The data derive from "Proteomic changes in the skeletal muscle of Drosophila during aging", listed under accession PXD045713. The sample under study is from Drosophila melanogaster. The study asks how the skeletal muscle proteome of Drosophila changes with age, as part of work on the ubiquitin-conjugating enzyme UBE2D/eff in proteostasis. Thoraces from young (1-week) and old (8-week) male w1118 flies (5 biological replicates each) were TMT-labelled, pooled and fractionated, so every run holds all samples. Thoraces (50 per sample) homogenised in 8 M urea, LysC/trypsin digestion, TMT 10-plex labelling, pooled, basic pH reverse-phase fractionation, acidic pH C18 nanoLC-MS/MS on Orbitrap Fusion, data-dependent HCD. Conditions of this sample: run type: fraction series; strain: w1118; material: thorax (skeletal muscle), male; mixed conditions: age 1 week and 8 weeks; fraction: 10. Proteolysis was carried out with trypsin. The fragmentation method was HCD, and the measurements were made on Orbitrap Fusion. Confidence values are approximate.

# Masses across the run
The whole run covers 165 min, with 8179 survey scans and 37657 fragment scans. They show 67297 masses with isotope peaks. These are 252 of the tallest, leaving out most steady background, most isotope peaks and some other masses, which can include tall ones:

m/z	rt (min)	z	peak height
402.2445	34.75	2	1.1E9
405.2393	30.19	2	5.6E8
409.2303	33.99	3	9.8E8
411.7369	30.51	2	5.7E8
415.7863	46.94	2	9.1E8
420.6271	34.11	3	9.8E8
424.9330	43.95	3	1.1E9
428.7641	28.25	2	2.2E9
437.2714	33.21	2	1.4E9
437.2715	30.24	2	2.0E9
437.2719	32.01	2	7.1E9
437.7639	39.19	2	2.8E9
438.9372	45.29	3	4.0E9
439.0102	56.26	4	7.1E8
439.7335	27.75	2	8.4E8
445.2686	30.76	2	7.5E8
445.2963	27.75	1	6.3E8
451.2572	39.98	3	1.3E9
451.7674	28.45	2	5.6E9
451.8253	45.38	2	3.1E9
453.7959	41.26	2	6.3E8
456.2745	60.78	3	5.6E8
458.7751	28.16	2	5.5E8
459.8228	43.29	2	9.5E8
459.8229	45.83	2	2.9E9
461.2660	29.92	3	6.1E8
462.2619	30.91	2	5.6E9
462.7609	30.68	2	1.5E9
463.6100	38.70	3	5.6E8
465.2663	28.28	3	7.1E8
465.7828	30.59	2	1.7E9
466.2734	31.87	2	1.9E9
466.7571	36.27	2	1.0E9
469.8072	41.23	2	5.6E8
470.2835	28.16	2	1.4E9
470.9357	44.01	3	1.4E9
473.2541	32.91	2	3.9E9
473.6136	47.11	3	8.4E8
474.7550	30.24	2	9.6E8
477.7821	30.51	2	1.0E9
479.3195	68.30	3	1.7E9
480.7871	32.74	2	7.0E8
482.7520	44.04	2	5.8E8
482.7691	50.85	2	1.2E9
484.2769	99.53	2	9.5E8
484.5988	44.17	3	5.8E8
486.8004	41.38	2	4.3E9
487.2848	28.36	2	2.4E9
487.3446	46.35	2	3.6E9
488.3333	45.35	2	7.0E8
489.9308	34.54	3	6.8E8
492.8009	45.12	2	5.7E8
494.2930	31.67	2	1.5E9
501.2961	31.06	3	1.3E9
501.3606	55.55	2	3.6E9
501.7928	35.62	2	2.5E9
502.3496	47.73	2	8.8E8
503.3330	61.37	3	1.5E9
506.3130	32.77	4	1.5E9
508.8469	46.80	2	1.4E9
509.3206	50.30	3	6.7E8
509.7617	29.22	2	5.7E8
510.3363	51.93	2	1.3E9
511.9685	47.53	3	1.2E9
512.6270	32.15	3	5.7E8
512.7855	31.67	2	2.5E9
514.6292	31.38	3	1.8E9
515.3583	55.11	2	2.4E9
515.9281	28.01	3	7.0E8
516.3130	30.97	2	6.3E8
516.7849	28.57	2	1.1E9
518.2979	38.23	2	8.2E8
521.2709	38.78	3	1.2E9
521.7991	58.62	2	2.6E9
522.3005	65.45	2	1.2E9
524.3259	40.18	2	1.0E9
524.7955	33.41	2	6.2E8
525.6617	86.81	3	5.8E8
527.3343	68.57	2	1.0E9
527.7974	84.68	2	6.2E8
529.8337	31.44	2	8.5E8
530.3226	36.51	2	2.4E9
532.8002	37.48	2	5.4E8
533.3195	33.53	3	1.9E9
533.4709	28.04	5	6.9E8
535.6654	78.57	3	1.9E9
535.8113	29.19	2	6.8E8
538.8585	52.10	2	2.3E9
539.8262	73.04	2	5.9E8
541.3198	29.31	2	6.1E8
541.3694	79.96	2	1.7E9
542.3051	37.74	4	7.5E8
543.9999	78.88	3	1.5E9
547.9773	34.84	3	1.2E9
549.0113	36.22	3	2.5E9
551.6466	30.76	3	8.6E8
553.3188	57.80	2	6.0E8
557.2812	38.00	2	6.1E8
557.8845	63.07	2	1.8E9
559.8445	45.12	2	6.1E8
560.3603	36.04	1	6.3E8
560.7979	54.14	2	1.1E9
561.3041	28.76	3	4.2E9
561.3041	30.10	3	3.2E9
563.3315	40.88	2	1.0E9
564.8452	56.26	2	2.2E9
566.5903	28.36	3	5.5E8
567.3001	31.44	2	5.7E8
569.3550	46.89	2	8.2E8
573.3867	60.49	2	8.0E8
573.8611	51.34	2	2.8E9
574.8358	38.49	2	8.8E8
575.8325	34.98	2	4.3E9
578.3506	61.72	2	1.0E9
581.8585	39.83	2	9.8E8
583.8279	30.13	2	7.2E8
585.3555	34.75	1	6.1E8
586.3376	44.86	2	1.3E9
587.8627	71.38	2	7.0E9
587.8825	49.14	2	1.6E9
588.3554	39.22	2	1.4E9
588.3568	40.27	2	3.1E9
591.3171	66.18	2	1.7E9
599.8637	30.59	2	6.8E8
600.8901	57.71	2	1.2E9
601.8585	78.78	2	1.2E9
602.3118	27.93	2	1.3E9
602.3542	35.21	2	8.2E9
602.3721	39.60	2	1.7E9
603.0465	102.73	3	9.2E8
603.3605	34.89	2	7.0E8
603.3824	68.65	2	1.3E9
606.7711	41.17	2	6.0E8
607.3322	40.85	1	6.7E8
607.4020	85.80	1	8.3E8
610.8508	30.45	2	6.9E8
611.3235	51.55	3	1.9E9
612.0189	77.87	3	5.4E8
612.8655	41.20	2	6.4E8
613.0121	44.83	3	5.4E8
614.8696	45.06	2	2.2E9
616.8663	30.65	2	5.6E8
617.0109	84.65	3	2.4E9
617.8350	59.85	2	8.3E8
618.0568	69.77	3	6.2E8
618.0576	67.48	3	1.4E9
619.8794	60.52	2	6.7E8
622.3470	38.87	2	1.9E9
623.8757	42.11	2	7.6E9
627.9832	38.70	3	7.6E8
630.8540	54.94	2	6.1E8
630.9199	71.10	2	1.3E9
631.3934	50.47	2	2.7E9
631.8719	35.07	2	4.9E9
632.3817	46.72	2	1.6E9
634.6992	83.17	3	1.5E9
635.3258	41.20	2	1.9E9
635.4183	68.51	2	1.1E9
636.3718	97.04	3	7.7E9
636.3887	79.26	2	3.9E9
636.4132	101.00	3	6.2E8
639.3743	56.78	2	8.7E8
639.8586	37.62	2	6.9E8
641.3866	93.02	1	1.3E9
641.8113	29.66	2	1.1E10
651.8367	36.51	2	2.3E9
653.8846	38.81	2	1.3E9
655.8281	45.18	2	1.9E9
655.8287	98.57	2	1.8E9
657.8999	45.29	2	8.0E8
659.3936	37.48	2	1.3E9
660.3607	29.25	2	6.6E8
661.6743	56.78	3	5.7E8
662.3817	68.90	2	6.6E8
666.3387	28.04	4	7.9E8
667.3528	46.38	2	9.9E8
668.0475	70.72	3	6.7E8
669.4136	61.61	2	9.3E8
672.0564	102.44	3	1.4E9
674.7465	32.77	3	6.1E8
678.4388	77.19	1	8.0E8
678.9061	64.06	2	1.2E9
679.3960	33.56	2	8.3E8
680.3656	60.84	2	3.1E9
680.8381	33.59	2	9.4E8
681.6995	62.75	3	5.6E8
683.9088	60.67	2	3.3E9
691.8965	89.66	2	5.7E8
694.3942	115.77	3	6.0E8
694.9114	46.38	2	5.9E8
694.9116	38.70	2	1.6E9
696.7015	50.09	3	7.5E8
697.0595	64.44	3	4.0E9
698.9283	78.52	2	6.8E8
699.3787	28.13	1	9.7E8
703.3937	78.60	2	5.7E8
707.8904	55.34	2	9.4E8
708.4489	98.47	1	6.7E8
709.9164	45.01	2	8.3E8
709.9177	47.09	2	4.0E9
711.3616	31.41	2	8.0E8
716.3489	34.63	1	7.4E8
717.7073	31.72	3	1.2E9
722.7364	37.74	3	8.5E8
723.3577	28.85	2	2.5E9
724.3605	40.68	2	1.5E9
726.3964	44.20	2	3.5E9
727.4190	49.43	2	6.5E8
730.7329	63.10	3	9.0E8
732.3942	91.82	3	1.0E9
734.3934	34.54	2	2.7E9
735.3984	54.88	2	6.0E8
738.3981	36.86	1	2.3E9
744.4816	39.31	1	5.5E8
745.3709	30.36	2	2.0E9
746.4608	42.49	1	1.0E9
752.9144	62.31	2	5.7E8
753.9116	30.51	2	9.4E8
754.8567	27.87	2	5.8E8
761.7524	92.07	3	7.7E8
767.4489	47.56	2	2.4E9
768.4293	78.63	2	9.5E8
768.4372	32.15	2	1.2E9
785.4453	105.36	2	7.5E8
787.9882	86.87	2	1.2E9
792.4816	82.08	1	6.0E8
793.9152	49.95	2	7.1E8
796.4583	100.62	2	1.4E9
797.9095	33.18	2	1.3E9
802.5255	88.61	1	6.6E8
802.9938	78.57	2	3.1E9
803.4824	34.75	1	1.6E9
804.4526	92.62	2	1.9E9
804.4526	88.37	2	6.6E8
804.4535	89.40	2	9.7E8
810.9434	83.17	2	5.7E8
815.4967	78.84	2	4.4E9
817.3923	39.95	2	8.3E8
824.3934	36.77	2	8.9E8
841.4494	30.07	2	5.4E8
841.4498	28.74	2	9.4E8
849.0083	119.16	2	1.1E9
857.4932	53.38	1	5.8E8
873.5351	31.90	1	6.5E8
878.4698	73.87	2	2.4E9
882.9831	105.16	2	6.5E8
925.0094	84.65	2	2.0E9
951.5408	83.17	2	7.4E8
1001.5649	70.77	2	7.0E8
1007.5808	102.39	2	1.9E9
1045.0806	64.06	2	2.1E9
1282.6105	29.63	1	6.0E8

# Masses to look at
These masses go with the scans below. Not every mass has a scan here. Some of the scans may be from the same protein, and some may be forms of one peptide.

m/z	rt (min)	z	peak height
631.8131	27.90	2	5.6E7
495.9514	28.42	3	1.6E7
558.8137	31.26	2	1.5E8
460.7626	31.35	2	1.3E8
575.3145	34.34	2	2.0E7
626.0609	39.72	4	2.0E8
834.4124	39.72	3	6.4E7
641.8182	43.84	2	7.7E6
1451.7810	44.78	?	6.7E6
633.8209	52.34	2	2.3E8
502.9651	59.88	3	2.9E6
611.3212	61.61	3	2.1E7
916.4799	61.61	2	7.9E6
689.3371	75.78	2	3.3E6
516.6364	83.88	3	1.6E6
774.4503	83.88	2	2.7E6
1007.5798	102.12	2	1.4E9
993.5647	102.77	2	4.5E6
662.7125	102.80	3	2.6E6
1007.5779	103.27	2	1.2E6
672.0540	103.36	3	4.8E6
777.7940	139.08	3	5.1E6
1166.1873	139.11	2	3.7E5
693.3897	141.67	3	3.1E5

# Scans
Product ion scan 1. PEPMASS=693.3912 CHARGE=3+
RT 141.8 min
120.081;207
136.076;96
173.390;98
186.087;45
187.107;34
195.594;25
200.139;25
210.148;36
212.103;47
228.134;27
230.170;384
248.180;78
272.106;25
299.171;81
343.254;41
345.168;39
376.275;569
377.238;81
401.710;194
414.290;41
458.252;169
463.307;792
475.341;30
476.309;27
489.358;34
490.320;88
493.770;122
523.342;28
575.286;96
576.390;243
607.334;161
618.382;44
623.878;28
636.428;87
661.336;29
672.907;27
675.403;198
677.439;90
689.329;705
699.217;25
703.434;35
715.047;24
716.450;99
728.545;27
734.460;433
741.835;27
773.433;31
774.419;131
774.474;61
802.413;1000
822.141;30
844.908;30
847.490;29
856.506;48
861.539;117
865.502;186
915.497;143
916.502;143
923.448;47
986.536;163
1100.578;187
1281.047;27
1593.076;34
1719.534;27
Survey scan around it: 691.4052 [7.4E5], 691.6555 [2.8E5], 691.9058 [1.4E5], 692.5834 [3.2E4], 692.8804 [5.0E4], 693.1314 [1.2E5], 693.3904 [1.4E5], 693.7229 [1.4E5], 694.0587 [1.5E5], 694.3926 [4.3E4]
What each peak is:
376.275	y1 +K(tmt)
463.307	y2 +S
576.390	y3 +L
677.439	y4 +T
734.460	y5 +G
865.502	y6 +M
575.286	b3 +(tmt)-DTE
689.329	b4 +N
802.413	b5 +I
915.497	b6 +I
986.536	b7 +A
1100.578	b8 +N
716.450	y5-H2O
847.490	y6-H2O
661.336	a4
774.419	a5
186.087	int AN
200.139	int NI-CO
228.134	int NI
299.171	int IAN
230.170	whole tag
916.502	b6 13C
ID: (tmt)-DTENIIANLMGTLSK(tmt) (99%)
Protein: Uncharacterized protein CG7065 (CG7065, Q7YZA2)

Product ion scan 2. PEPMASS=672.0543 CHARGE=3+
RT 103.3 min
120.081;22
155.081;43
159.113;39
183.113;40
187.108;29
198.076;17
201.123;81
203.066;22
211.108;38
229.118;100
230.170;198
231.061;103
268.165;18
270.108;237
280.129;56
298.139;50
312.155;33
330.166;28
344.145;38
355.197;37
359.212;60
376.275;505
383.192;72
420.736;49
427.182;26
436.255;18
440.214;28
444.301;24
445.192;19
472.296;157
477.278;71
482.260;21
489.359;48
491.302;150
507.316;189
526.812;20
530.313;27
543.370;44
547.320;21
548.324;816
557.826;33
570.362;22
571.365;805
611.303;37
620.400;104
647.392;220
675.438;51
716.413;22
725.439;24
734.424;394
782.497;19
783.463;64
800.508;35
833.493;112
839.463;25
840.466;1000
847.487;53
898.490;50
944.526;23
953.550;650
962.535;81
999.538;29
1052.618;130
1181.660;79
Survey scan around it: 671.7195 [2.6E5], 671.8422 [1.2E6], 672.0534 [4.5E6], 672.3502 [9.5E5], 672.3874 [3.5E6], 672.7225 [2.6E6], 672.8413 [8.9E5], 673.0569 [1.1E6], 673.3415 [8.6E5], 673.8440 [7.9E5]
What each peak is:
376.275	y1 +K(tmt)
491.302	y2 +D
548.324	y3 +G
647.392	y4 +V
734.424	y5 +S
833.493	y6 +V
962.535	y7 +E
359.212	b1 +(tmt)-E
472.296	b2 +I
571.365	b3 +V
725.439	b5 +PG
840.466	b6 +D
953.550	b7 +L
1052.618	b8 +V
1181.660	b9 +E
530.313	y3-H2O
716.413	y5-H2O
944.526	y7-H2O
444.301	a2
543.370	a3
155.081	int PG
159.113	int VS-CO
187.108	int VS
201.123	int DL-CO
229.118	int DL
270.108	int PGD
383.192	int PGDL
482.260	int PGDLV
611.303	int PGDLVE
230.170	whole tag
ID: (tmt)-EIVPGDLVEVSVGDK(tmt) (99%)
Protein: Calcium-transporting ATPase sarcoplasmic/endoplasmic reticulum type (SERCA, P22700)

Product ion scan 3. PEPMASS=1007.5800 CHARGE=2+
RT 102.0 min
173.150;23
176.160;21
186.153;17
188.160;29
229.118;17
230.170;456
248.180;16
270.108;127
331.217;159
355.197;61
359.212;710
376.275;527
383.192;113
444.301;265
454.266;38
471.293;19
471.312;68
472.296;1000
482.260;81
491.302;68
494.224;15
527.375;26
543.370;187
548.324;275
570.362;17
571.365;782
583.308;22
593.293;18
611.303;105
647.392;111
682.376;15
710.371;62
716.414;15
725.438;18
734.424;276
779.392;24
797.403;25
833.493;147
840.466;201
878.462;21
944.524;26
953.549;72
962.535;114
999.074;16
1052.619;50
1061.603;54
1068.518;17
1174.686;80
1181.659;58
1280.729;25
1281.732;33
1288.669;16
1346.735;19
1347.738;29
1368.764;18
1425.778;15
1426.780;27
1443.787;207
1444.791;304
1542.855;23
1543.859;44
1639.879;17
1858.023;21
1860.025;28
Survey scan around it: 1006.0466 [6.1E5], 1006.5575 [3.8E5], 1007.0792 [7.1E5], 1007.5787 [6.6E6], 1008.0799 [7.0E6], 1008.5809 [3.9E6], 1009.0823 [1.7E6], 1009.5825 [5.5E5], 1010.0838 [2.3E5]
Same neutral mass as scan 2, at another charge. Shared peaks include scan 2's b9, y1, y2, y3, y4, y5, y6 and y7.
What each peak is:
376.275	y1 +K(tmt)
491.302	y2 +D
548.324	y3 +G
647.392	y4 +V
734.424	y5 +S
833.493	y6 +V
962.535	y7 +E
1061.603	y8 +V
1174.686	y9 +L
1346.735	y11 +GD
1443.787	y12 +P
1542.855	y13 +V
359.212	b1 +(tmt)-E
472.296	b2 +I
571.365	b3 +V
725.438	b5 +PG
840.466	b6 +D
953.549	b7 +L
1052.619	b8 +V
1181.659	b9 +E
1280.729	b10 +V
716.414	y5-H2O
944.524	y7-H2O
1425.778	y12-H2O
331.217	a1
444.301	a2
543.370	a3
229.118	int DL
270.108	int PGD
383.192	int PGDL
482.260	int PGDLV
611.303	int PGDLVE
230.170	whole tag
1281.732	b10 13C
1347.738	y11 13C
1444.791	y12 13C
1543.859	y13 13C
ID: (tmt)-EIVPGDLVEVSVGDK(tmt) (99%)
Protein: Calcium-transporting ATPase sarcoplasmic/endoplasmic reticulum type (SERCA, P22700)

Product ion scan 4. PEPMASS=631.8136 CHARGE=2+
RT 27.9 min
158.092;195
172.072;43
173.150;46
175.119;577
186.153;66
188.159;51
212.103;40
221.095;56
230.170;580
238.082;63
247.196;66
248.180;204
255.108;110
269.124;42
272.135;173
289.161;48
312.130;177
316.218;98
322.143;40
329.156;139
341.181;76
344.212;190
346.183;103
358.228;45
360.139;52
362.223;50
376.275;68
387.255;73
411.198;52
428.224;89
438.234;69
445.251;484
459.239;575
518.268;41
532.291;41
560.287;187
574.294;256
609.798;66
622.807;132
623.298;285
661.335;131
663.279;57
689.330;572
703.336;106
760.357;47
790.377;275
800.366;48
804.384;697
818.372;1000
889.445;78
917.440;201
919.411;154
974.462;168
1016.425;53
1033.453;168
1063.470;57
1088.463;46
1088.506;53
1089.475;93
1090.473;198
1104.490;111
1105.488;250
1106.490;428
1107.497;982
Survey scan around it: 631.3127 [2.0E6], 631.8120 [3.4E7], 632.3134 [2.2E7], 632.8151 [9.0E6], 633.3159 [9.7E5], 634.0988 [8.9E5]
What each peak is:
175.119	y1 +R
289.161	y2 +N
346.183	y3 +G
445.251	y4 +V
574.294	y5 +E
703.336	y6 +E
804.384	y7 +T
919.411	y8 +D
344.212	b1 +(tmt)-N
459.239	b2 +D
560.287	b3 +T
689.330	b4 +E
818.372	b5 +E
917.440	b6 +V
974.462	b7 +G
1088.506	b8 +N
158.092	y1-NH3
272.135	y2-NH3
329.156	y3-NH3
428.224	y4-NH3
800.366	b5-H2O
316.218	a1
532.291	a3
661.335	a4
790.377	a5
889.445	a6
622.807	precursor-H2O++
623.298	precursor-NH3++
172.072	int GN
360.139	int TEE
230.170	whole tag
ID: (tmt)-NDTEEVGNR (99%)
Protein: tyrosinase (Q27598)

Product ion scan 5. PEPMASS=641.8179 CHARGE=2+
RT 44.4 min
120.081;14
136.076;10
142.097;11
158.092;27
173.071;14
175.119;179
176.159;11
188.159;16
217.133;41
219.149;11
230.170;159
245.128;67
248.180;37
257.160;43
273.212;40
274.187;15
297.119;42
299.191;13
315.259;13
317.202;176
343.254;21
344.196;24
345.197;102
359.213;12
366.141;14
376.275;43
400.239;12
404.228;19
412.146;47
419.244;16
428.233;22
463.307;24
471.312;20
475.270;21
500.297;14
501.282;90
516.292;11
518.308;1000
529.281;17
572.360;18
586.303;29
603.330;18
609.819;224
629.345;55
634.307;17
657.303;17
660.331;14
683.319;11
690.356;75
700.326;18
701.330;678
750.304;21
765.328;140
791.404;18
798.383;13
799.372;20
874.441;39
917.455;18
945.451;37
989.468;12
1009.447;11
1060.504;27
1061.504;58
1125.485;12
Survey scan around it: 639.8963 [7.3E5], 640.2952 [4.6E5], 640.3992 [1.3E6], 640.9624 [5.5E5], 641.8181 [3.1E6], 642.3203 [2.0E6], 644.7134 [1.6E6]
What each peak is:
175.119	y1 +R
274.187	y2 +V
518.308	y4 +PF
690.356	y6 +GD
791.404	y7 +T
345.197	b1 +(tmt)-D
765.328	b5
1009.447	b7 +PF
158.092	y1-NH3
257.160	y2-NH3
404.228	y3-NH3
500.297	y4-H2O
501.282	y4-NH3
874.441	y8-CH4SO
428.233	b2-CH4SO
529.281	b3-CH4SO
586.303	b4-CH4SO
701.330	b5-CH4SO
798.383	b6-CH4SO
945.451	b7-CH4SO
317.202	a1
609.819	precursor-CH4SO++
217.133	int PF-CO
245.128	int PF
344.196	int PFV
120.081	imm(F)
230.170	whole tag
ID: (tmt)-DM(ox)TGDPFVR (99%)
Protein: Asperous, isoform A (aspr, Q9W5X1)

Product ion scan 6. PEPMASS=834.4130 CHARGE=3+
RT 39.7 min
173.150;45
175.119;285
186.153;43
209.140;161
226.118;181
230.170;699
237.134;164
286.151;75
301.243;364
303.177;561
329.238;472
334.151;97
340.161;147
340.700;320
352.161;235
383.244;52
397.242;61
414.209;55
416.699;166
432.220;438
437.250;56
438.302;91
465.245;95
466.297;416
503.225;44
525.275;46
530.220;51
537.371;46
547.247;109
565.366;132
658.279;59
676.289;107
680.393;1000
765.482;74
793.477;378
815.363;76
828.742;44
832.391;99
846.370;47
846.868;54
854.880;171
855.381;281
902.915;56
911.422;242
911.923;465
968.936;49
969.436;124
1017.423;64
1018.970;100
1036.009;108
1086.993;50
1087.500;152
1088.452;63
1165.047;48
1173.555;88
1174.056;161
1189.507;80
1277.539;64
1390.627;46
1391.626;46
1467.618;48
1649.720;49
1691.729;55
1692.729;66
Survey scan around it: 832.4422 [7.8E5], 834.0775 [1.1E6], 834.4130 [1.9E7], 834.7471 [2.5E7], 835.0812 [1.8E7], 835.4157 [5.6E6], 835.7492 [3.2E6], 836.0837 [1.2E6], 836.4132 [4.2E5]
What each peak is:
175.119	y1 +R
303.177	y2 +Q
432.220	y3 +E
547.247	y4 +D
676.289	y5 +E
832.391	y6 +R
416.699	y6++
854.880	y14++
911.422	y15++ +I
968.936	y16++ +D
1086.993	y18++ +HV
329.238	b1 +(tmt)-V
466.297	b2 +H
565.366	b3 +V
680.393	b4 +D
340.700	b4++
793.477	b5 +I
397.242	b5++
286.151	y2-NH3
414.209	y3-H2O
530.220	y4-NH3
658.279	y5-H2O
815.363	y6-NH3
1017.423	y8-NH3
1088.452	y9-NH3
1189.507	y10-NH3
1691.729	y14-NH3
846.370	y14-NH3++
902.915	y15-NH3++
301.243	a1
438.302	a2
537.371	a3
765.482	a5
828.742	precursor-NH3+++
209.140	int HV-CO
226.118	int PQ
237.134	int HV
340.161	int PQN
352.161	int HVD
465.245	int HVDI
503.225	int PQNY
230.170	whole tag
846.868	y14-NH3++ 13C
855.381	y14++ 13C
911.923	y15++ 13C
1692.729	y14-NH3 13C
ID: (tmt)-VHVDIPQNYTASDREDEQR (99%)
Protein: tyrosinase (Q27598)

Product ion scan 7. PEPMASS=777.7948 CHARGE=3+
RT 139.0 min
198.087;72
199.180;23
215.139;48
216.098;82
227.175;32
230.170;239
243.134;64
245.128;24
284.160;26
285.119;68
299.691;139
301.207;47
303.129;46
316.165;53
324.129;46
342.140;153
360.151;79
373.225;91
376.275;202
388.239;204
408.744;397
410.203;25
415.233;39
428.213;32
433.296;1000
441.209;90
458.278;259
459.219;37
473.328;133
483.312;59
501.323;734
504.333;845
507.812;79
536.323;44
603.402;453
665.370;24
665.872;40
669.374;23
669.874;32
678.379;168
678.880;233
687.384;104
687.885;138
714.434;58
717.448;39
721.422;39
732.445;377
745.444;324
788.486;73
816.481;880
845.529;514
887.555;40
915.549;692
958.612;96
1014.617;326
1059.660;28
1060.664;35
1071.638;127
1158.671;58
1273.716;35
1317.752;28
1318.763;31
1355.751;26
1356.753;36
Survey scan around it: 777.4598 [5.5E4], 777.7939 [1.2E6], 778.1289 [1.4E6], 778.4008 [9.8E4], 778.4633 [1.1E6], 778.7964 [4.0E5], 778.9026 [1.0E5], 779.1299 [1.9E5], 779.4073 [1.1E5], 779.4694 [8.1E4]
What each peak is:
376.275	y1 +K(tmt)
433.296	y2 +G
504.333	y3 +A
603.402	y4 +V
732.445	y5 +E
845.529	y6 +L
958.612	y7 +I
1059.660	y8 +T
1317.752	y11 +GSN
301.207	b1 +(tmt)-A
388.239	b2 +S
501.323	b3 +I
745.444	b5 +PF
816.481	b6 +A
915.549	b7 +V
1014.617	b8 +V
1071.638	b9 +G
1158.671	b10 +S
714.434	y5-H2O
483.312	b3-H2O
1355.751	b12-H2O
473.328	a3
717.448	a5
788.486	a6
887.555	a7
198.087	int NT-H2O
199.180	int IL-CO
215.139	int TI
216.098	int NT
227.175	int IL
243.134	int LE
245.128	int PF
285.119	int SNT-H2O
303.129	int SNT
316.165	int PFA
360.151	int GSNT
415.233	int PFAV
230.170	whole tag
1060.664	y8 13C
1318.763	y11 13C
1356.753	b12-H2O 13C
ID: (tmt)-ASIPFAVVGSNTILEVAGK(tmt) (99%)
Protein: Septin (Septin4, Q960I4)

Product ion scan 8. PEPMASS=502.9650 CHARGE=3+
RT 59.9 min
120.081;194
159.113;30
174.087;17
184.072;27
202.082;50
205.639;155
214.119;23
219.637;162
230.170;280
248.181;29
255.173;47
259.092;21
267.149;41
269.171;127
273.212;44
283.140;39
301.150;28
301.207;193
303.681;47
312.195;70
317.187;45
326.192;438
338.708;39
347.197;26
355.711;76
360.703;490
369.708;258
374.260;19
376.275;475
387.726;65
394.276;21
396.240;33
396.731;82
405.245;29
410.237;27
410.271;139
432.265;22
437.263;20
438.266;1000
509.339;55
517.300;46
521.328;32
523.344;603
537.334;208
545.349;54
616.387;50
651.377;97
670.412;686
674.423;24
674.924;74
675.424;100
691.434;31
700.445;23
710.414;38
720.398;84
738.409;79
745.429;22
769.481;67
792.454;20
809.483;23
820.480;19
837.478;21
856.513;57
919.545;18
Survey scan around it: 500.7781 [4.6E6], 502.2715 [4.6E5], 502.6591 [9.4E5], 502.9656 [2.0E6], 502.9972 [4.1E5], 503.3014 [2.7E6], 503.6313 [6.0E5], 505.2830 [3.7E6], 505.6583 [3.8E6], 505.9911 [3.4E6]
What each peak is:
376.275	y1 +K(tmt)
523.344	y2 +F
670.412	y3 +F
769.481	y4 +V
856.513	y5 +S
301.207	b1 +(tmt)-A
438.266	b2 +H
219.637	b2++
537.334	b3 +V
269.171	b3++
651.377	b4 +N
326.192	b4++
738.409	b5 +S
369.708	b5++
837.478	b6 +V
317.187	b4-H2O++
720.398	b5-H2O
360.703	b5-H2O++
410.237	b6-H2O++
273.212	a1
410.271	a2
509.339	a3
710.414	a5
809.483	a6
174.087	int NS-CO
184.072	int NS-H2O
202.082	int NS
214.119	int VN
283.140	int VNS-H2O
301.150	int VNS
120.081	imm(F)
230.170	whole tag
ID: (tmt)-AHVNSVFFK(tmt) (99%)
Protein: ATP-binding cassette sub-family D member 3 (Abcd3, Q9VWC8)

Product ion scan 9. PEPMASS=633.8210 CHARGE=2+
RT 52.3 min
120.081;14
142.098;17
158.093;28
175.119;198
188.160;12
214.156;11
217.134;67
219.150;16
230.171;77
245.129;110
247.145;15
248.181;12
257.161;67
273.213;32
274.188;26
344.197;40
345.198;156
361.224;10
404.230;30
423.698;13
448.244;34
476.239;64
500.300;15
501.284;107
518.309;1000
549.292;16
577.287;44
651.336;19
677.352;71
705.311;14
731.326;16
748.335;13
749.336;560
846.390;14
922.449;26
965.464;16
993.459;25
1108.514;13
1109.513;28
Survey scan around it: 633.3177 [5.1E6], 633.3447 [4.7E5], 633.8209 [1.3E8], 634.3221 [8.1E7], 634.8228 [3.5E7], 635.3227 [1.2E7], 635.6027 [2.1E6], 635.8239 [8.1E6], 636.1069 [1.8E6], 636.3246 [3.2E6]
Against scan 5, this peptide measures about 15.99 Da lighter. Shared peaks include that scan's b1, y1, y2 and y4. Shifted by that mass: that scan's b5 to 749.336, b7 to 993.459.
What each peak is:
175.119	y1 +R
274.188	y2 +V
518.309	y4 +PF
922.449	y8
345.198	b1 +(tmt)-D
476.239	b2 +M
577.287	b3 +T
749.336	b5 +GD
846.390	b6 +P
993.459	b7 +F
158.093	y1-NH3
257.161	y2-NH3
404.230	y3-NH3
500.300	y4-H2O
501.284	y4-NH3
731.326	b5-H2O
448.244	a2
549.292	a3
965.464	a7
217.134	int PF-CO
219.150	int FV-CO
245.129	int PF
247.145	int FV
344.197	int PFV
120.081	imm(F)
230.171	whole tag
ID: (tmt)-DMTGDPFVR (99%)
Protein: Asperous, isoform A (aspr, Q9W5X1)

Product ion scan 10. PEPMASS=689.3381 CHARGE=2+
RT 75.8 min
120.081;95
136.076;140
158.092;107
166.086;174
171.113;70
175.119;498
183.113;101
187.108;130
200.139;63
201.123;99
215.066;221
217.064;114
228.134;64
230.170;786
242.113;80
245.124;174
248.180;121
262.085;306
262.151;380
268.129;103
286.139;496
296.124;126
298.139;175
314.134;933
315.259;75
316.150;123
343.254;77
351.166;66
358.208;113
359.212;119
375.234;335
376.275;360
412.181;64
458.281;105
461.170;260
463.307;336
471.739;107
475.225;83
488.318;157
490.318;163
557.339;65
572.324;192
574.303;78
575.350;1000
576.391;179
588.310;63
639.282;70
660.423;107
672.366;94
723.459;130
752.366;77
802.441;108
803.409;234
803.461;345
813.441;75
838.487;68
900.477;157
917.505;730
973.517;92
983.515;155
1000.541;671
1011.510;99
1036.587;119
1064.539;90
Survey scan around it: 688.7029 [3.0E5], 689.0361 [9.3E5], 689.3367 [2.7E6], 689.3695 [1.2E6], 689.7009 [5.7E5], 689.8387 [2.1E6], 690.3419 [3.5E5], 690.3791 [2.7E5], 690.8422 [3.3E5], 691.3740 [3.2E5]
What each peak is:
175.119	y1 +R
262.151	y2 +S
375.234	y3 +I
488.318	y4 +I
575.350	y5 +S
803.461	y7 +ID
917.505	y8 +N
1064.539	y9 +M(ox)
215.066	b2 +(ac)-GD
314.134	b3 +V
461.170	b4 +M(ox)
158.092	y1-NH3
245.124	y2-NH3
358.208	y3-NH3
557.339	y5-H2O
672.366	y6-H2O
900.477	y8-NH3
1000.541	y9-CH4SO
296.124	b3-H2O
286.139	a3
183.113	int SI-H2O
200.139	int NI-CO
201.123	int SI
228.134	int NI
262.085	int M(ox)N
298.139	int IDS-H2O
316.150	int IDS
ID: (ac)-GDVM(ox)NIDSIISR (99%)
Protein: Serine/threonine-protein phosphatase alpha-2 isoform (Pp1-87B, P12982)

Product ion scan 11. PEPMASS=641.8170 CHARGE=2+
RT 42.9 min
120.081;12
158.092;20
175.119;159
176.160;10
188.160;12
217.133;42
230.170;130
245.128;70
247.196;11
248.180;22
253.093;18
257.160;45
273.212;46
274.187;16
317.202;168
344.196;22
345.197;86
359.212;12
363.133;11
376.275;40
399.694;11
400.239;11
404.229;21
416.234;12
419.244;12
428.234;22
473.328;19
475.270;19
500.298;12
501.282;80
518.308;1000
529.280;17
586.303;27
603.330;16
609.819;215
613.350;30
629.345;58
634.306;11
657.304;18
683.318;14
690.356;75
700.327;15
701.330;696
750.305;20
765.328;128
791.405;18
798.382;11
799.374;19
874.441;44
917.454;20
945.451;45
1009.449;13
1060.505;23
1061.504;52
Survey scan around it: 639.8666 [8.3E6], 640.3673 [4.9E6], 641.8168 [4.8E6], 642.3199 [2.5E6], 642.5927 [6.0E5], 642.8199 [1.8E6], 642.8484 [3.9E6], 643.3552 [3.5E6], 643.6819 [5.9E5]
Same precursor as scan 5. The peaks in common include scan 5's b1, b5, b7, y1, y2, y4, y6 and y7.
What each peak is:
175.119	y1 +R
274.187	y2 +V
518.308	y4 +PF
690.356	y6 +GD
791.405	y7 +T
345.197	b1 +(tmt)-D
765.328	b5
1009.449	b7 +PF
158.092	y1-NH3
257.160	y2-NH3
404.229	y3-NH3
500.298	y4-H2O
501.282	y4-NH3
874.441	y8-CH4SO
428.234	b2-CH4SO
529.280	b3-CH4SO
586.303	b4-CH4SO
701.330	b5-CH4SO
798.382	b6-CH4SO
945.451	b7-CH4SO
317.202	a1
609.819	precursor-CH4SO++
217.133	int PF-CO
245.128	int PF
344.196	int PFV
120.081	imm(F)
230.170	whole tag
ID: (tmt)-DM(ox)TGDPFVR (99%)
Protein: Asperous, isoform A (aspr, Q9W5X1)

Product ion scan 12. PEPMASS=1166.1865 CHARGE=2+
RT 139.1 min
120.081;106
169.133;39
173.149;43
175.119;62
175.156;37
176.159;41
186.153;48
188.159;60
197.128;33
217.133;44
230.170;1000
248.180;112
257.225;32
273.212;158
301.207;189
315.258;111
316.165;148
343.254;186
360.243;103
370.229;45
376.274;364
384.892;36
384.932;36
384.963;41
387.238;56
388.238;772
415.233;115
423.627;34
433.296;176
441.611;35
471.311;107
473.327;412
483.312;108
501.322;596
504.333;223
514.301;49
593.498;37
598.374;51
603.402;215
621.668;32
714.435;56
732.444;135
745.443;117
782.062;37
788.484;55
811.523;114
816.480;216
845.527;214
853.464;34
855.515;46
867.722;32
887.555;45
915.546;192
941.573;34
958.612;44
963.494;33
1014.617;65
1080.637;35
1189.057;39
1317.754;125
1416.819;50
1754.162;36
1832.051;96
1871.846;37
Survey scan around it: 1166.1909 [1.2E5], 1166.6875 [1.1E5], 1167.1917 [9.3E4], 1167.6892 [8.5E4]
Same neutral mass as scan 7, at another charge and at about the same time. Shared peaks include that scan's y1, y2, y3, y4, y5, y6, y7 and y11.
What each peak is:
376.274	y1 +K(tmt)
433.296	y2 +G
504.333	y3 +A
603.402	y4 +V
732.444	y5 +E
845.527	y6 +L
958.612	y7 +I
1317.754	y11
1416.819	y12 +V
301.207	b1 +(tmt)-A
388.238	b2 +S
501.322	b3 +I
598.374	b4 +P
745.443	b5 +F
816.480	b6 +A
915.546	b7 +V
1014.617	b8 +V
714.435	y5-H2O
370.229	b2-H2O
483.312	b3-H2O
273.212	a1
360.243	a2
473.327	a3
788.484	a6
887.555	a7
316.165	int PFA
415.233	int PFAV
514.301	int PFAVV
120.081	imm(F)
230.170	whole tag
ID: (tmt)-ASIPFAVVGSNTILEVAGK(tmt) (99%)
Protein: Septin (Septin4, Q960I4)

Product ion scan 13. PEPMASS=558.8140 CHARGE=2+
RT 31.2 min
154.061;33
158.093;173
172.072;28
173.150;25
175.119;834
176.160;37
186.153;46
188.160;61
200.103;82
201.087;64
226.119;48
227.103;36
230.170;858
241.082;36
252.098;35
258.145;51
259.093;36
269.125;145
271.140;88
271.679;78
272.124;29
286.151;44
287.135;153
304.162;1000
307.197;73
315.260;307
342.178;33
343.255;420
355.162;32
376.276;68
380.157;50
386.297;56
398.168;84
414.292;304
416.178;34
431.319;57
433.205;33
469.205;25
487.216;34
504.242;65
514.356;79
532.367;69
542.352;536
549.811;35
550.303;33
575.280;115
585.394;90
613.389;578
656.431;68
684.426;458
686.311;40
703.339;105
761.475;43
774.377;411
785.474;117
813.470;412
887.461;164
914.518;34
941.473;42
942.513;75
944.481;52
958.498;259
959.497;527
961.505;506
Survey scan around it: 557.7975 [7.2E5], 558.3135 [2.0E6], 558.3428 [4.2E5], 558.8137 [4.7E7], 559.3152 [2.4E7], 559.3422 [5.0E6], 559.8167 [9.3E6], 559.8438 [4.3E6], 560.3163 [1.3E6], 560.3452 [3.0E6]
What each peak is:
175.119	y1 +R
304.162	y2 +E
433.205	y3 +E
504.242	y4 +A
575.280	y5 +A
703.339	y6 +Q
774.377	y7 +A
343.255	b1 +(tmt)-L
414.292	b2 +A
542.352	b3 +Q
613.389	b4 +A
684.426	b5 +A
813.470	b6 +E
942.513	b7 +E
158.093	y1-NH3
286.151	y2-H2O
287.135	y2-NH3
416.178	y3-NH3
487.216	y4-NH3
686.311	y6-NH3
315.260	a1
386.297	a2
514.356	a3
585.394	a4
656.431	a5
785.474	a6
914.518	a7
549.811	precursor-H2O++
550.303	precursor-NH3++
200.103	int AQ
201.087	int AE
241.082	int EE-H2O
259.093	int EE
271.140	int AQA
272.124	int AAE
342.178	int AQAA
230.170	whole tag
ID: (tmt)-LAQAAEER (99%)
Protein: Eukaryotic translation initiation factor 3 subunit A (eIF3a, Q9VN25)

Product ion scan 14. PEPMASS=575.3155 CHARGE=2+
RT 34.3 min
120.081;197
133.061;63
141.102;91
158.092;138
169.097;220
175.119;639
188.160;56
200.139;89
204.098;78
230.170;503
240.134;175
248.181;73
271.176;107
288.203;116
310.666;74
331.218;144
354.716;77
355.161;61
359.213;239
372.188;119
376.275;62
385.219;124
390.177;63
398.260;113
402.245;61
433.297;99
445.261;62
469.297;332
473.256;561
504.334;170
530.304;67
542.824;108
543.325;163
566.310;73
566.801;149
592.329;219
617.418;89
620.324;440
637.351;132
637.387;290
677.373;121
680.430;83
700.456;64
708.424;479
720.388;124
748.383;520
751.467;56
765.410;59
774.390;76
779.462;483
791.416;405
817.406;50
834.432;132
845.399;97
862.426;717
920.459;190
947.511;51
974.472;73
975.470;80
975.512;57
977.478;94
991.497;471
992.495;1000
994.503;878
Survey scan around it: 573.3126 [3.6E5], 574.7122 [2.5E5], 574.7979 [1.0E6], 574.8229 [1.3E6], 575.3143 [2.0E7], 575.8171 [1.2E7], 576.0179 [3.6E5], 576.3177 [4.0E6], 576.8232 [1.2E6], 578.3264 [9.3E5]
What each peak is:
175.119	y1 +R
288.203	y2 +I
402.245	y3 +N
530.304	y4 +Q
677.373	y5 +F
791.416	y6 +N
359.213	b1 +(tmt)-E
473.256	b2 +N
620.324	b3 +F
748.383	b4 +Q
862.426	b5 +N
975.512	b6 +I
158.092	y1-NH3
271.176	y2-NH3
385.219	y3-NH3
774.390	y6-NH3
845.399	b5-NH3
331.218	a1
445.261	a2
592.329	a3
720.388	a4
834.432	a5
947.511	a6
566.310	precursor-H2O++
566.801	precursor-NH3++
390.177	int NFQ
120.081	imm(F)
230.170	whole tag
ID: (tmt)-ENFQNIR (99%)
Protein: Sodium/potassium-transporting ATPase subunit beta-1 (nrv1, Q24046)

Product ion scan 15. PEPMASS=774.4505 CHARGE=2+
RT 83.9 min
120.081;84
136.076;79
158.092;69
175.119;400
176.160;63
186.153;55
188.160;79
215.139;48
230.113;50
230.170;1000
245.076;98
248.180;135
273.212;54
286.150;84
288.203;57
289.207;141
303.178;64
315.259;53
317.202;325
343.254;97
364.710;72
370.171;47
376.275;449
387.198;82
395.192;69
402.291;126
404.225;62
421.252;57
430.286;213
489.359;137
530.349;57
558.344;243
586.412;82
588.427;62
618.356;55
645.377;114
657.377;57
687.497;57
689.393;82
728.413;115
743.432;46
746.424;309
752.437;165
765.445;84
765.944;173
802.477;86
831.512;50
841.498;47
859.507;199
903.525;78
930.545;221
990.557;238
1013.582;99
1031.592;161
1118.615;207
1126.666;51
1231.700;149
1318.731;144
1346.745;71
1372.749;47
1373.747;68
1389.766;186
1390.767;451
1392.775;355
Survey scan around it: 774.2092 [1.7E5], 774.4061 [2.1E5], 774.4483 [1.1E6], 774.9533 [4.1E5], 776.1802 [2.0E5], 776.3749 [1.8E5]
What each peak is:
175.119	y1 +R
303.178	y2 +Q
404.225	y3 +T
618.356	y5 +TL
689.393	y6 +A
802.477	y7 +I
903.525	y8 +T
990.557	y9 +S
1118.615	y10 +Q
1231.700	y11 +L
317.202	b1 +(tmt)-S
430.286	b2 +L
558.344	b3 +Q
645.377	b4 +S
746.424	b5 +T
859.507	b6 +I
930.545	b7 +A
1031.592	b8 +T
158.092	y1-NH3
286.150	y2-NH3
387.198	y3-NH3
728.413	b5-H2O
841.498	b6-H2O
1013.582	b8-H2O
1126.666	b9-H2O
289.207	a1
402.291	a2
530.349	a3
831.512	a6
765.445	precursor-H2O++
765.944	precursor-NH3++
215.139	int TI
230.113	int TQ
230.170	whole tag
ID: (tmt)-SLQSTIATLTQR (99%)
Protein: Kinesin-like protein (Klp31E, Q9NGN7)

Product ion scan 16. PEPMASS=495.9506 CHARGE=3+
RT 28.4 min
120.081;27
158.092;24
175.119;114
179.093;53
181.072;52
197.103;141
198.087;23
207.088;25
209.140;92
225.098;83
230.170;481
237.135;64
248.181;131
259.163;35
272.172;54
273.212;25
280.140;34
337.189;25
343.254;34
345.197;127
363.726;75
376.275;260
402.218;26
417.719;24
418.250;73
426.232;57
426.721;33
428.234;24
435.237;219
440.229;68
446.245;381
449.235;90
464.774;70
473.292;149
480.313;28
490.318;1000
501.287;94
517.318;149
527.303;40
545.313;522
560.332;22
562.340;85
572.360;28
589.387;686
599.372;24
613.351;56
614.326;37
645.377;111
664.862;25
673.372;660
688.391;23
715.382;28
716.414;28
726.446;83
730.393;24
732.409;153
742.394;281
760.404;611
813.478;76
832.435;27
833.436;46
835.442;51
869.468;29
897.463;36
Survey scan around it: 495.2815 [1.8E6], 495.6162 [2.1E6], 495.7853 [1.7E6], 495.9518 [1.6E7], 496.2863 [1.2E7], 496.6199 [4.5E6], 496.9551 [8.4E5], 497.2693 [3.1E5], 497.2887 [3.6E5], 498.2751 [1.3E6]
What each peak is:
376.275	y1 +K(tmt)
490.318	y2 +N
589.387	y3 +V
726.446	y4 +H
363.726	y4++
813.478	y5 +S
345.197	b1 +(tmt)-D
446.245	b2 +T
545.313	b3 +V
673.372	b4 +Q
760.404	b5 +S
897.463	b6 +H
449.235	b6++
473.292	y2-NH3
572.360	y3-NH3
428.234	b2-H2O
527.303	b3-H2O
742.394	b5-H2O
440.229	b6-H2O++
418.250	a2
517.318	a3
645.377	a4
732.409	a5
869.468	a6
197.103	int SH-CO
207.088	int SH-H2O
209.140	int HV-CO
225.098	int SH
237.135	int HV
230.170	whole tag
ID: (tmt)-DTVQSHVNK(tmt) (99%)
Protein: Kinesin-like protein (Klp31E, Q9NGN7)

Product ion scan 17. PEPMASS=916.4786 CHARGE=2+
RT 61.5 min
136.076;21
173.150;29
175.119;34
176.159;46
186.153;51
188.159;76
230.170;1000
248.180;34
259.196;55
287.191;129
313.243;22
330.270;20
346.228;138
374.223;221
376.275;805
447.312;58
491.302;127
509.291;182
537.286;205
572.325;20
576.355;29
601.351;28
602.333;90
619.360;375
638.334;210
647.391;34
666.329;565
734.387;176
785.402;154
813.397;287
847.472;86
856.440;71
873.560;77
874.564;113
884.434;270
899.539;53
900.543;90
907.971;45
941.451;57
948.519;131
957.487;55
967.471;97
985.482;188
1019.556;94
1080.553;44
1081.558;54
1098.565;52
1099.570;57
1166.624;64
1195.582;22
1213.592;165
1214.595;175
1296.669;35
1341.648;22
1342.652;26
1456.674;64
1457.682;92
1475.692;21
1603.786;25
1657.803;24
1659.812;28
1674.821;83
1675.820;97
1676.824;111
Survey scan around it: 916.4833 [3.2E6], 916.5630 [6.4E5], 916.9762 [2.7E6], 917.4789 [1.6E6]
What each peak is:
376.275	y1 +K(tmt)
491.302	y2 +D
619.360	y3 +Q
734.387	y4 +D
847.472	y5 +I
948.519	y6 +T
1019.556	y7 +A
1166.624	y8 +F
287.191	b1 +(tmt)-G
374.223	b2 +S
537.286	b3 +Y
666.329	b4 +E
813.397	b5 +F
884.434	b6 +A
985.482	b7 +T
1098.565	b8 +I
1213.592	b9 +D
1341.648	b10 +Q
1456.674	b11 +D
601.351	y3-H2O
602.333	y3-NH3
967.471	b7-H2O
1080.553	b8-H2O
1195.582	b9-H2O
259.196	a1
346.228	a2
509.291	a3
638.334	a4
785.402	a5
856.440	a6
957.487	a7
907.971	precursor-NH3++
136.076	imm(Y)
230.170	whole tag
1081.558	b8-H2O 13C
1099.570	b8 13C
1214.595	b9 13C
1342.652	b10 13C
1457.682	b11 13C
ID: (tmt)-GSYEFATIDQDK(tmt) (99%)
Protein: ATP-binding cassette sub-family D member 3 (Abcd3, Q9VWC8)

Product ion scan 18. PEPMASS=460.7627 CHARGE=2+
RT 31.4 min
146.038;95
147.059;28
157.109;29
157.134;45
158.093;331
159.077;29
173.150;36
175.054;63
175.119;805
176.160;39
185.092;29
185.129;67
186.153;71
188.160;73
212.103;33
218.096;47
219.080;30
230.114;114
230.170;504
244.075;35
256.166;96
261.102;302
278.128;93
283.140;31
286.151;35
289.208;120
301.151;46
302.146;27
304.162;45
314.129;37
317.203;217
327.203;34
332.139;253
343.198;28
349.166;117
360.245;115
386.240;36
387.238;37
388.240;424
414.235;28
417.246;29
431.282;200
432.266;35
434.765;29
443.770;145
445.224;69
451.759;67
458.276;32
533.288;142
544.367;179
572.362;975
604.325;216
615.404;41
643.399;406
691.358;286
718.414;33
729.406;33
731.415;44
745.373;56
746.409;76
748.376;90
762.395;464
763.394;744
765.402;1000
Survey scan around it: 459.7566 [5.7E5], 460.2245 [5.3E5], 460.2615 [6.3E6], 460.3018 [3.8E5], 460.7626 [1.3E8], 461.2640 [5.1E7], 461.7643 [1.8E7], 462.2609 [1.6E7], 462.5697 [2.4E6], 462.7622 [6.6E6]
What each peak is:
175.119	y1 +R
278.128	y2 +C
349.166	y3 +A
533.288	y5 +AI
604.325	y6 +A
317.203	b1 +[+229.1629]-S
388.240	b2 +A
572.362	b4 +AI
643.399	b5 +A
746.409	b6 +C
157.109	y1-H2O
158.093	y1-NH3
261.102	y2-NH3
332.139	y3-NH3
445.224	y4-NH3
289.208	a1
360.245	a2
431.282	a3
544.367	a4
615.404	a5
718.414	a6
451.759	precursor-H2O++
147.059	int AC-CO
157.134	int AI-CO
175.054	int AC
185.129	int AI
256.166	int AAI
327.203	int AAIA
230.170	whole tag
ID: [+229.1629]-SAAIACR (90%)
Protein: Calcium-transporting ATPase sarcoplasmic/endoplasmic reticulum type (SERCA, P22700)

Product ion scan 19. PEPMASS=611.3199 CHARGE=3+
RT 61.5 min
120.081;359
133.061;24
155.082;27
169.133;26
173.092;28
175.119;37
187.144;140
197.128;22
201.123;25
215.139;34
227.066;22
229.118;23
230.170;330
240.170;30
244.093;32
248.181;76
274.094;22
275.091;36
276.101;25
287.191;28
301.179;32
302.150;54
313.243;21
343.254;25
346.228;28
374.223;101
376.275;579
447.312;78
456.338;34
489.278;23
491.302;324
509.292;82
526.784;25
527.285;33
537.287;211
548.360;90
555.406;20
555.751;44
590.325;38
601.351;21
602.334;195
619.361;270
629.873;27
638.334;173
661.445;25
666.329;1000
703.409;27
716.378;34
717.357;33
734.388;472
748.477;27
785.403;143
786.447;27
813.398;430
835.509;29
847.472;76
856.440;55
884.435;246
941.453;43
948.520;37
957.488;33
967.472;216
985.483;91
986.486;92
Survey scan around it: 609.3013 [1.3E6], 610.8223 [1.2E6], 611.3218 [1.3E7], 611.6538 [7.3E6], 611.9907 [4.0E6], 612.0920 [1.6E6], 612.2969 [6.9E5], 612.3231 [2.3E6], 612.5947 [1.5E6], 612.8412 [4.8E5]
Same neutral mass as scan 17, at another charge and at about the same time. Recurring here: scan 17's b6, b7, y1, y2, y3, y4, y5 and y6.
What each peak is:
376.275	y1 +K(tmt)
491.302	y2 +D
619.361	y3 +Q
734.388	y4 +D
847.472	y5 +I
948.520	y6 +T
287.191	b1 +(tmt)-G
374.223	b2 +S
537.287	b3 +Y
666.329	b4 +E
813.398	b5 +F
884.435	b6 +A
985.483	b7 +T
601.351	y3-H2O
602.334	y3-NH3
301.179	y3-H2O++
716.378	y4-H2O
717.357	y4-NH3
967.472	b7-H2O
346.228	a2
509.292	a3
638.334	a4
785.403	a5
856.440	a6
957.488	a7
155.082	int AT-H2O
173.092	int AT
187.144	int TI-CO
197.128	int TI-H2O
201.123	int ID-CO
215.139	int TI
229.118	int ID
244.093	int DQ
120.081	imm(F)
230.170	whole tag
986.486	b7 13C
ID: (tmt)-GSYEFATIDQDK(tmt) (99%)
Protein: ATP-binding cassette sub-family D member 3 (Abcd3, Q9VWC8)

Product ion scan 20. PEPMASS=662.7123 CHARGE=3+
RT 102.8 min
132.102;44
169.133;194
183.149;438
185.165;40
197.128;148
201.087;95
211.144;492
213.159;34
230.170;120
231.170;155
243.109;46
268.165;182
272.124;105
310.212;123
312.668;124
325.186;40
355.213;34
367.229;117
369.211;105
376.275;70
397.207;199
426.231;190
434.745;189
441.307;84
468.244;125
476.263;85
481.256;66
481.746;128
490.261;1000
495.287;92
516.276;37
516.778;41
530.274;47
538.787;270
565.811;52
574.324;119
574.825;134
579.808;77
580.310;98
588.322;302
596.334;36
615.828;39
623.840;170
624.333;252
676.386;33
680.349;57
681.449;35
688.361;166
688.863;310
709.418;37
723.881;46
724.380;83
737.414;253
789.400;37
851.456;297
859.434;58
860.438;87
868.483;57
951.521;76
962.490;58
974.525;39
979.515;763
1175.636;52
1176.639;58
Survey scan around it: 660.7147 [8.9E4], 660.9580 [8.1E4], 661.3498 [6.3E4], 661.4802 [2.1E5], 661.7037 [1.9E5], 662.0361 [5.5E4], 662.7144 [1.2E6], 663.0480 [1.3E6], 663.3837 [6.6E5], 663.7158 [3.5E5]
What each peak is:
132.102	y1 +L
231.170	y2 +V
441.307	y4 +PL
367.229	b1 +(tmt)-H
495.287	b2 +Q
624.333	b3 +E
312.668	b3++
737.414	b4 +I
369.211	b4++
851.456	b5 +N
426.231	b5++
979.515	b6 +Q
490.261	b6++
538.787	b7++ +P
1175.636	b8 +V
588.322	b8++
623.840	b9++ +A
688.361	b10++ +E
723.881	b11++ +A
213.159	y2-H2O
962.490	b6-NH3
481.256	b6-H2O++
481.746	b6-NH3++
530.274	b7-NH3++
579.808	b8-NH3++
596.334	a3
709.418	a4
951.521	a6
169.133	int PV-CO
183.149	int PL-CO
197.128	int PV
201.087	int AE
211.144	int PL
243.109	int NQ
268.165	int PVA
272.124	int AEA
310.212	int VPL
325.186	int QPV
397.207	int PVAE
468.244	int PVAEA
230.170	whole tag
580.310	b8-NH3++ 13C
1176.639	b8 13C
ID: (tmt)-HQEINQPVAEAVPLVL (99%)
Protein: RH55218p (CG9205, Q8IGC7)

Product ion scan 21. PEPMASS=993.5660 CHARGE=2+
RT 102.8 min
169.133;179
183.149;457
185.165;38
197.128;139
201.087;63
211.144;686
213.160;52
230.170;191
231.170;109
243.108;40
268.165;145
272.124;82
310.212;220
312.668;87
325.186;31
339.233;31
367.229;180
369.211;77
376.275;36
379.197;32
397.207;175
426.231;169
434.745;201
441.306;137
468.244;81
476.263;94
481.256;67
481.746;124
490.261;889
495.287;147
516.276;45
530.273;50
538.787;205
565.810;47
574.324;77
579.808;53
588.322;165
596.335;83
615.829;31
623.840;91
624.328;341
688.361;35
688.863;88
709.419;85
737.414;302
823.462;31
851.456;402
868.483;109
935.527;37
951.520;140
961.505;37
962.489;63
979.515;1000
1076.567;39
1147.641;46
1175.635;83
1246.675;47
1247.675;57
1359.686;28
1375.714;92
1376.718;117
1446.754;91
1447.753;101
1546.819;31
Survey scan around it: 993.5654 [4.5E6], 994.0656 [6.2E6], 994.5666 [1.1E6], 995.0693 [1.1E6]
The same neutral mass as scan 20, at another charge and at about the same time. Shared peaks include scan 20's b5, b6, b8, b8++, b9++, b10++, y2 and y4.
What each peak is:
231.170	y2 +VL
441.306	y4 +PL
367.229	b1 +(tmt)-H
495.287	b2 +Q
624.328	b3 +E
737.414	b4 +I
851.456	b5 +N
979.515	b6 +Q
1076.567	b7 +P
1175.635	b8 +V
588.322	b8++
1246.675	b9 +A
623.840	b9++
1375.714	b10 +E
688.361	b10++
1446.754	b11 +A
213.160	y2-H2O
961.505	b6-H2O
962.489	b6-NH3
579.808	b8-NH3++
339.233	a1
596.335	a3
709.419	a4
823.462	a5
951.520	a6
1147.641	a8
268.165	int PVA
272.124	int AEA
310.212	int VPL
325.186	int QPV
397.207	int PVAE
468.244	int PVAEA
230.170	whole tag
1247.675	b9 13C
1376.718	b10 13C
1447.753	b11 13C
ID: (tmt)-HQEINQPVAEAVPLVL (99%)
Protein: RH55218p (CG9205, Q8IGC7)

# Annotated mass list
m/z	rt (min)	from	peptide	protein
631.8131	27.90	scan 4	(tmt)-NDTEEVGNR	tyrosinase (Q27598)
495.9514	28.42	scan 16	(tmt)-DTVQSHVNK(tmt)	Klp31E
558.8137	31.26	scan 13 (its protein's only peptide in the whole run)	(tmt)-LAQAAEER	eIF3a (rests on one peptide)
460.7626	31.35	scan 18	[+229.1629]-SAAIACR	SERCA
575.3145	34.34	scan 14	(tmt)-ENFQNIR	nrv1
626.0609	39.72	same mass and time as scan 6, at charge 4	(tmt)-VHVDIPQNYTASDREDEQR	tyrosinase (Q27598)
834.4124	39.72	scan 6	(tmt)-VHVDIPQNYTASDREDEQR	tyrosinase (Q27598)
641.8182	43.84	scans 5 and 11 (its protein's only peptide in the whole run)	(tmt)-DM(ox)TGDPFVR	aspr (rests on one peptide)
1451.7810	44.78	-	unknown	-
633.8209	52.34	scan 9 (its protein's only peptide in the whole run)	(tmt)-DMTGDPFVR	aspr (rests on one peptide)
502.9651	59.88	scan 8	(tmt)-AHVNSVFFK(tmt)	Abcd3
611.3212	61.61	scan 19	(tmt)-GSYEFATIDQDK(tmt)	Abcd3
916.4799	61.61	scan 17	(tmt)-GSYEFATIDQDK(tmt)	Abcd3
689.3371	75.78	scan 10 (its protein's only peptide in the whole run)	(ac)-GDVM(ox)NIDSIISR	Pp1-87B (rests on one peptide)
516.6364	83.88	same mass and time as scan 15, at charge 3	(tmt)-SLQSTIATLTQR	Klp31E
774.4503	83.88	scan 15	(tmt)-SLQSTIATLTQR	Klp31E
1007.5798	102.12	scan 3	(tmt)-EIVPGDLVEVSVGDK(tmt)	SERCA
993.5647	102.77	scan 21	(tmt)-HQEINQPVAEAVPLVL	RH55218p (Q8IGC7)
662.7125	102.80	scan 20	(tmt)-HQEINQPVAEAVPLVL	RH55218p (Q8IGC7)
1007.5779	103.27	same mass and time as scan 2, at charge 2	(tmt)-EIVPGDLVEVSVGDK(tmt)	SERCA
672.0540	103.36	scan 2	(tmt)-EIVPGDLVEVSVGDK(tmt)	SERCA
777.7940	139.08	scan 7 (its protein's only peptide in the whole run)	(tmt)-ASIPFAVVGSNTILEVAGK(tmt)	Septin4 (rests on one peptide)
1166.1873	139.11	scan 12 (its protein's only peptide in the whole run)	(tmt)-ASIPFAVVGSNTILEVAGK(tmt)	Septin4 (rests on one peptide)
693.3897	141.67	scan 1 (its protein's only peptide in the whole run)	(tmt)-DTENIIANLMGTLSK(tmt)	CG7065 (rests on one peptide)

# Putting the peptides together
- Scans 2, 3 and 18: 2 peptides of Calcium-transporting ATPase sarcoplasmic/endoplasmic reticulum type (SERCA, P22700). These scans cover residues 144-158 and 466-472 of its 1020 residues.
- Scans 4 and 6: 2 peptides of tyrosinase (Q27598). These scans cover residues 44-52 and 180-198 of its 690 residues.
- Scans 8, 17 and 19: 2 peptides of ATP-binding cassette sub-family D member 3 (Abcd3, Q9VWC8). These scans cover residues 61-69 and 649-660 of its 665 residues.
- Scans 15 and 16: 2 peptides of Kinesin-like protein (Klp31E, Q9NGN7). These scans cover residues 433-444 and 871-879 of its 1048 residues.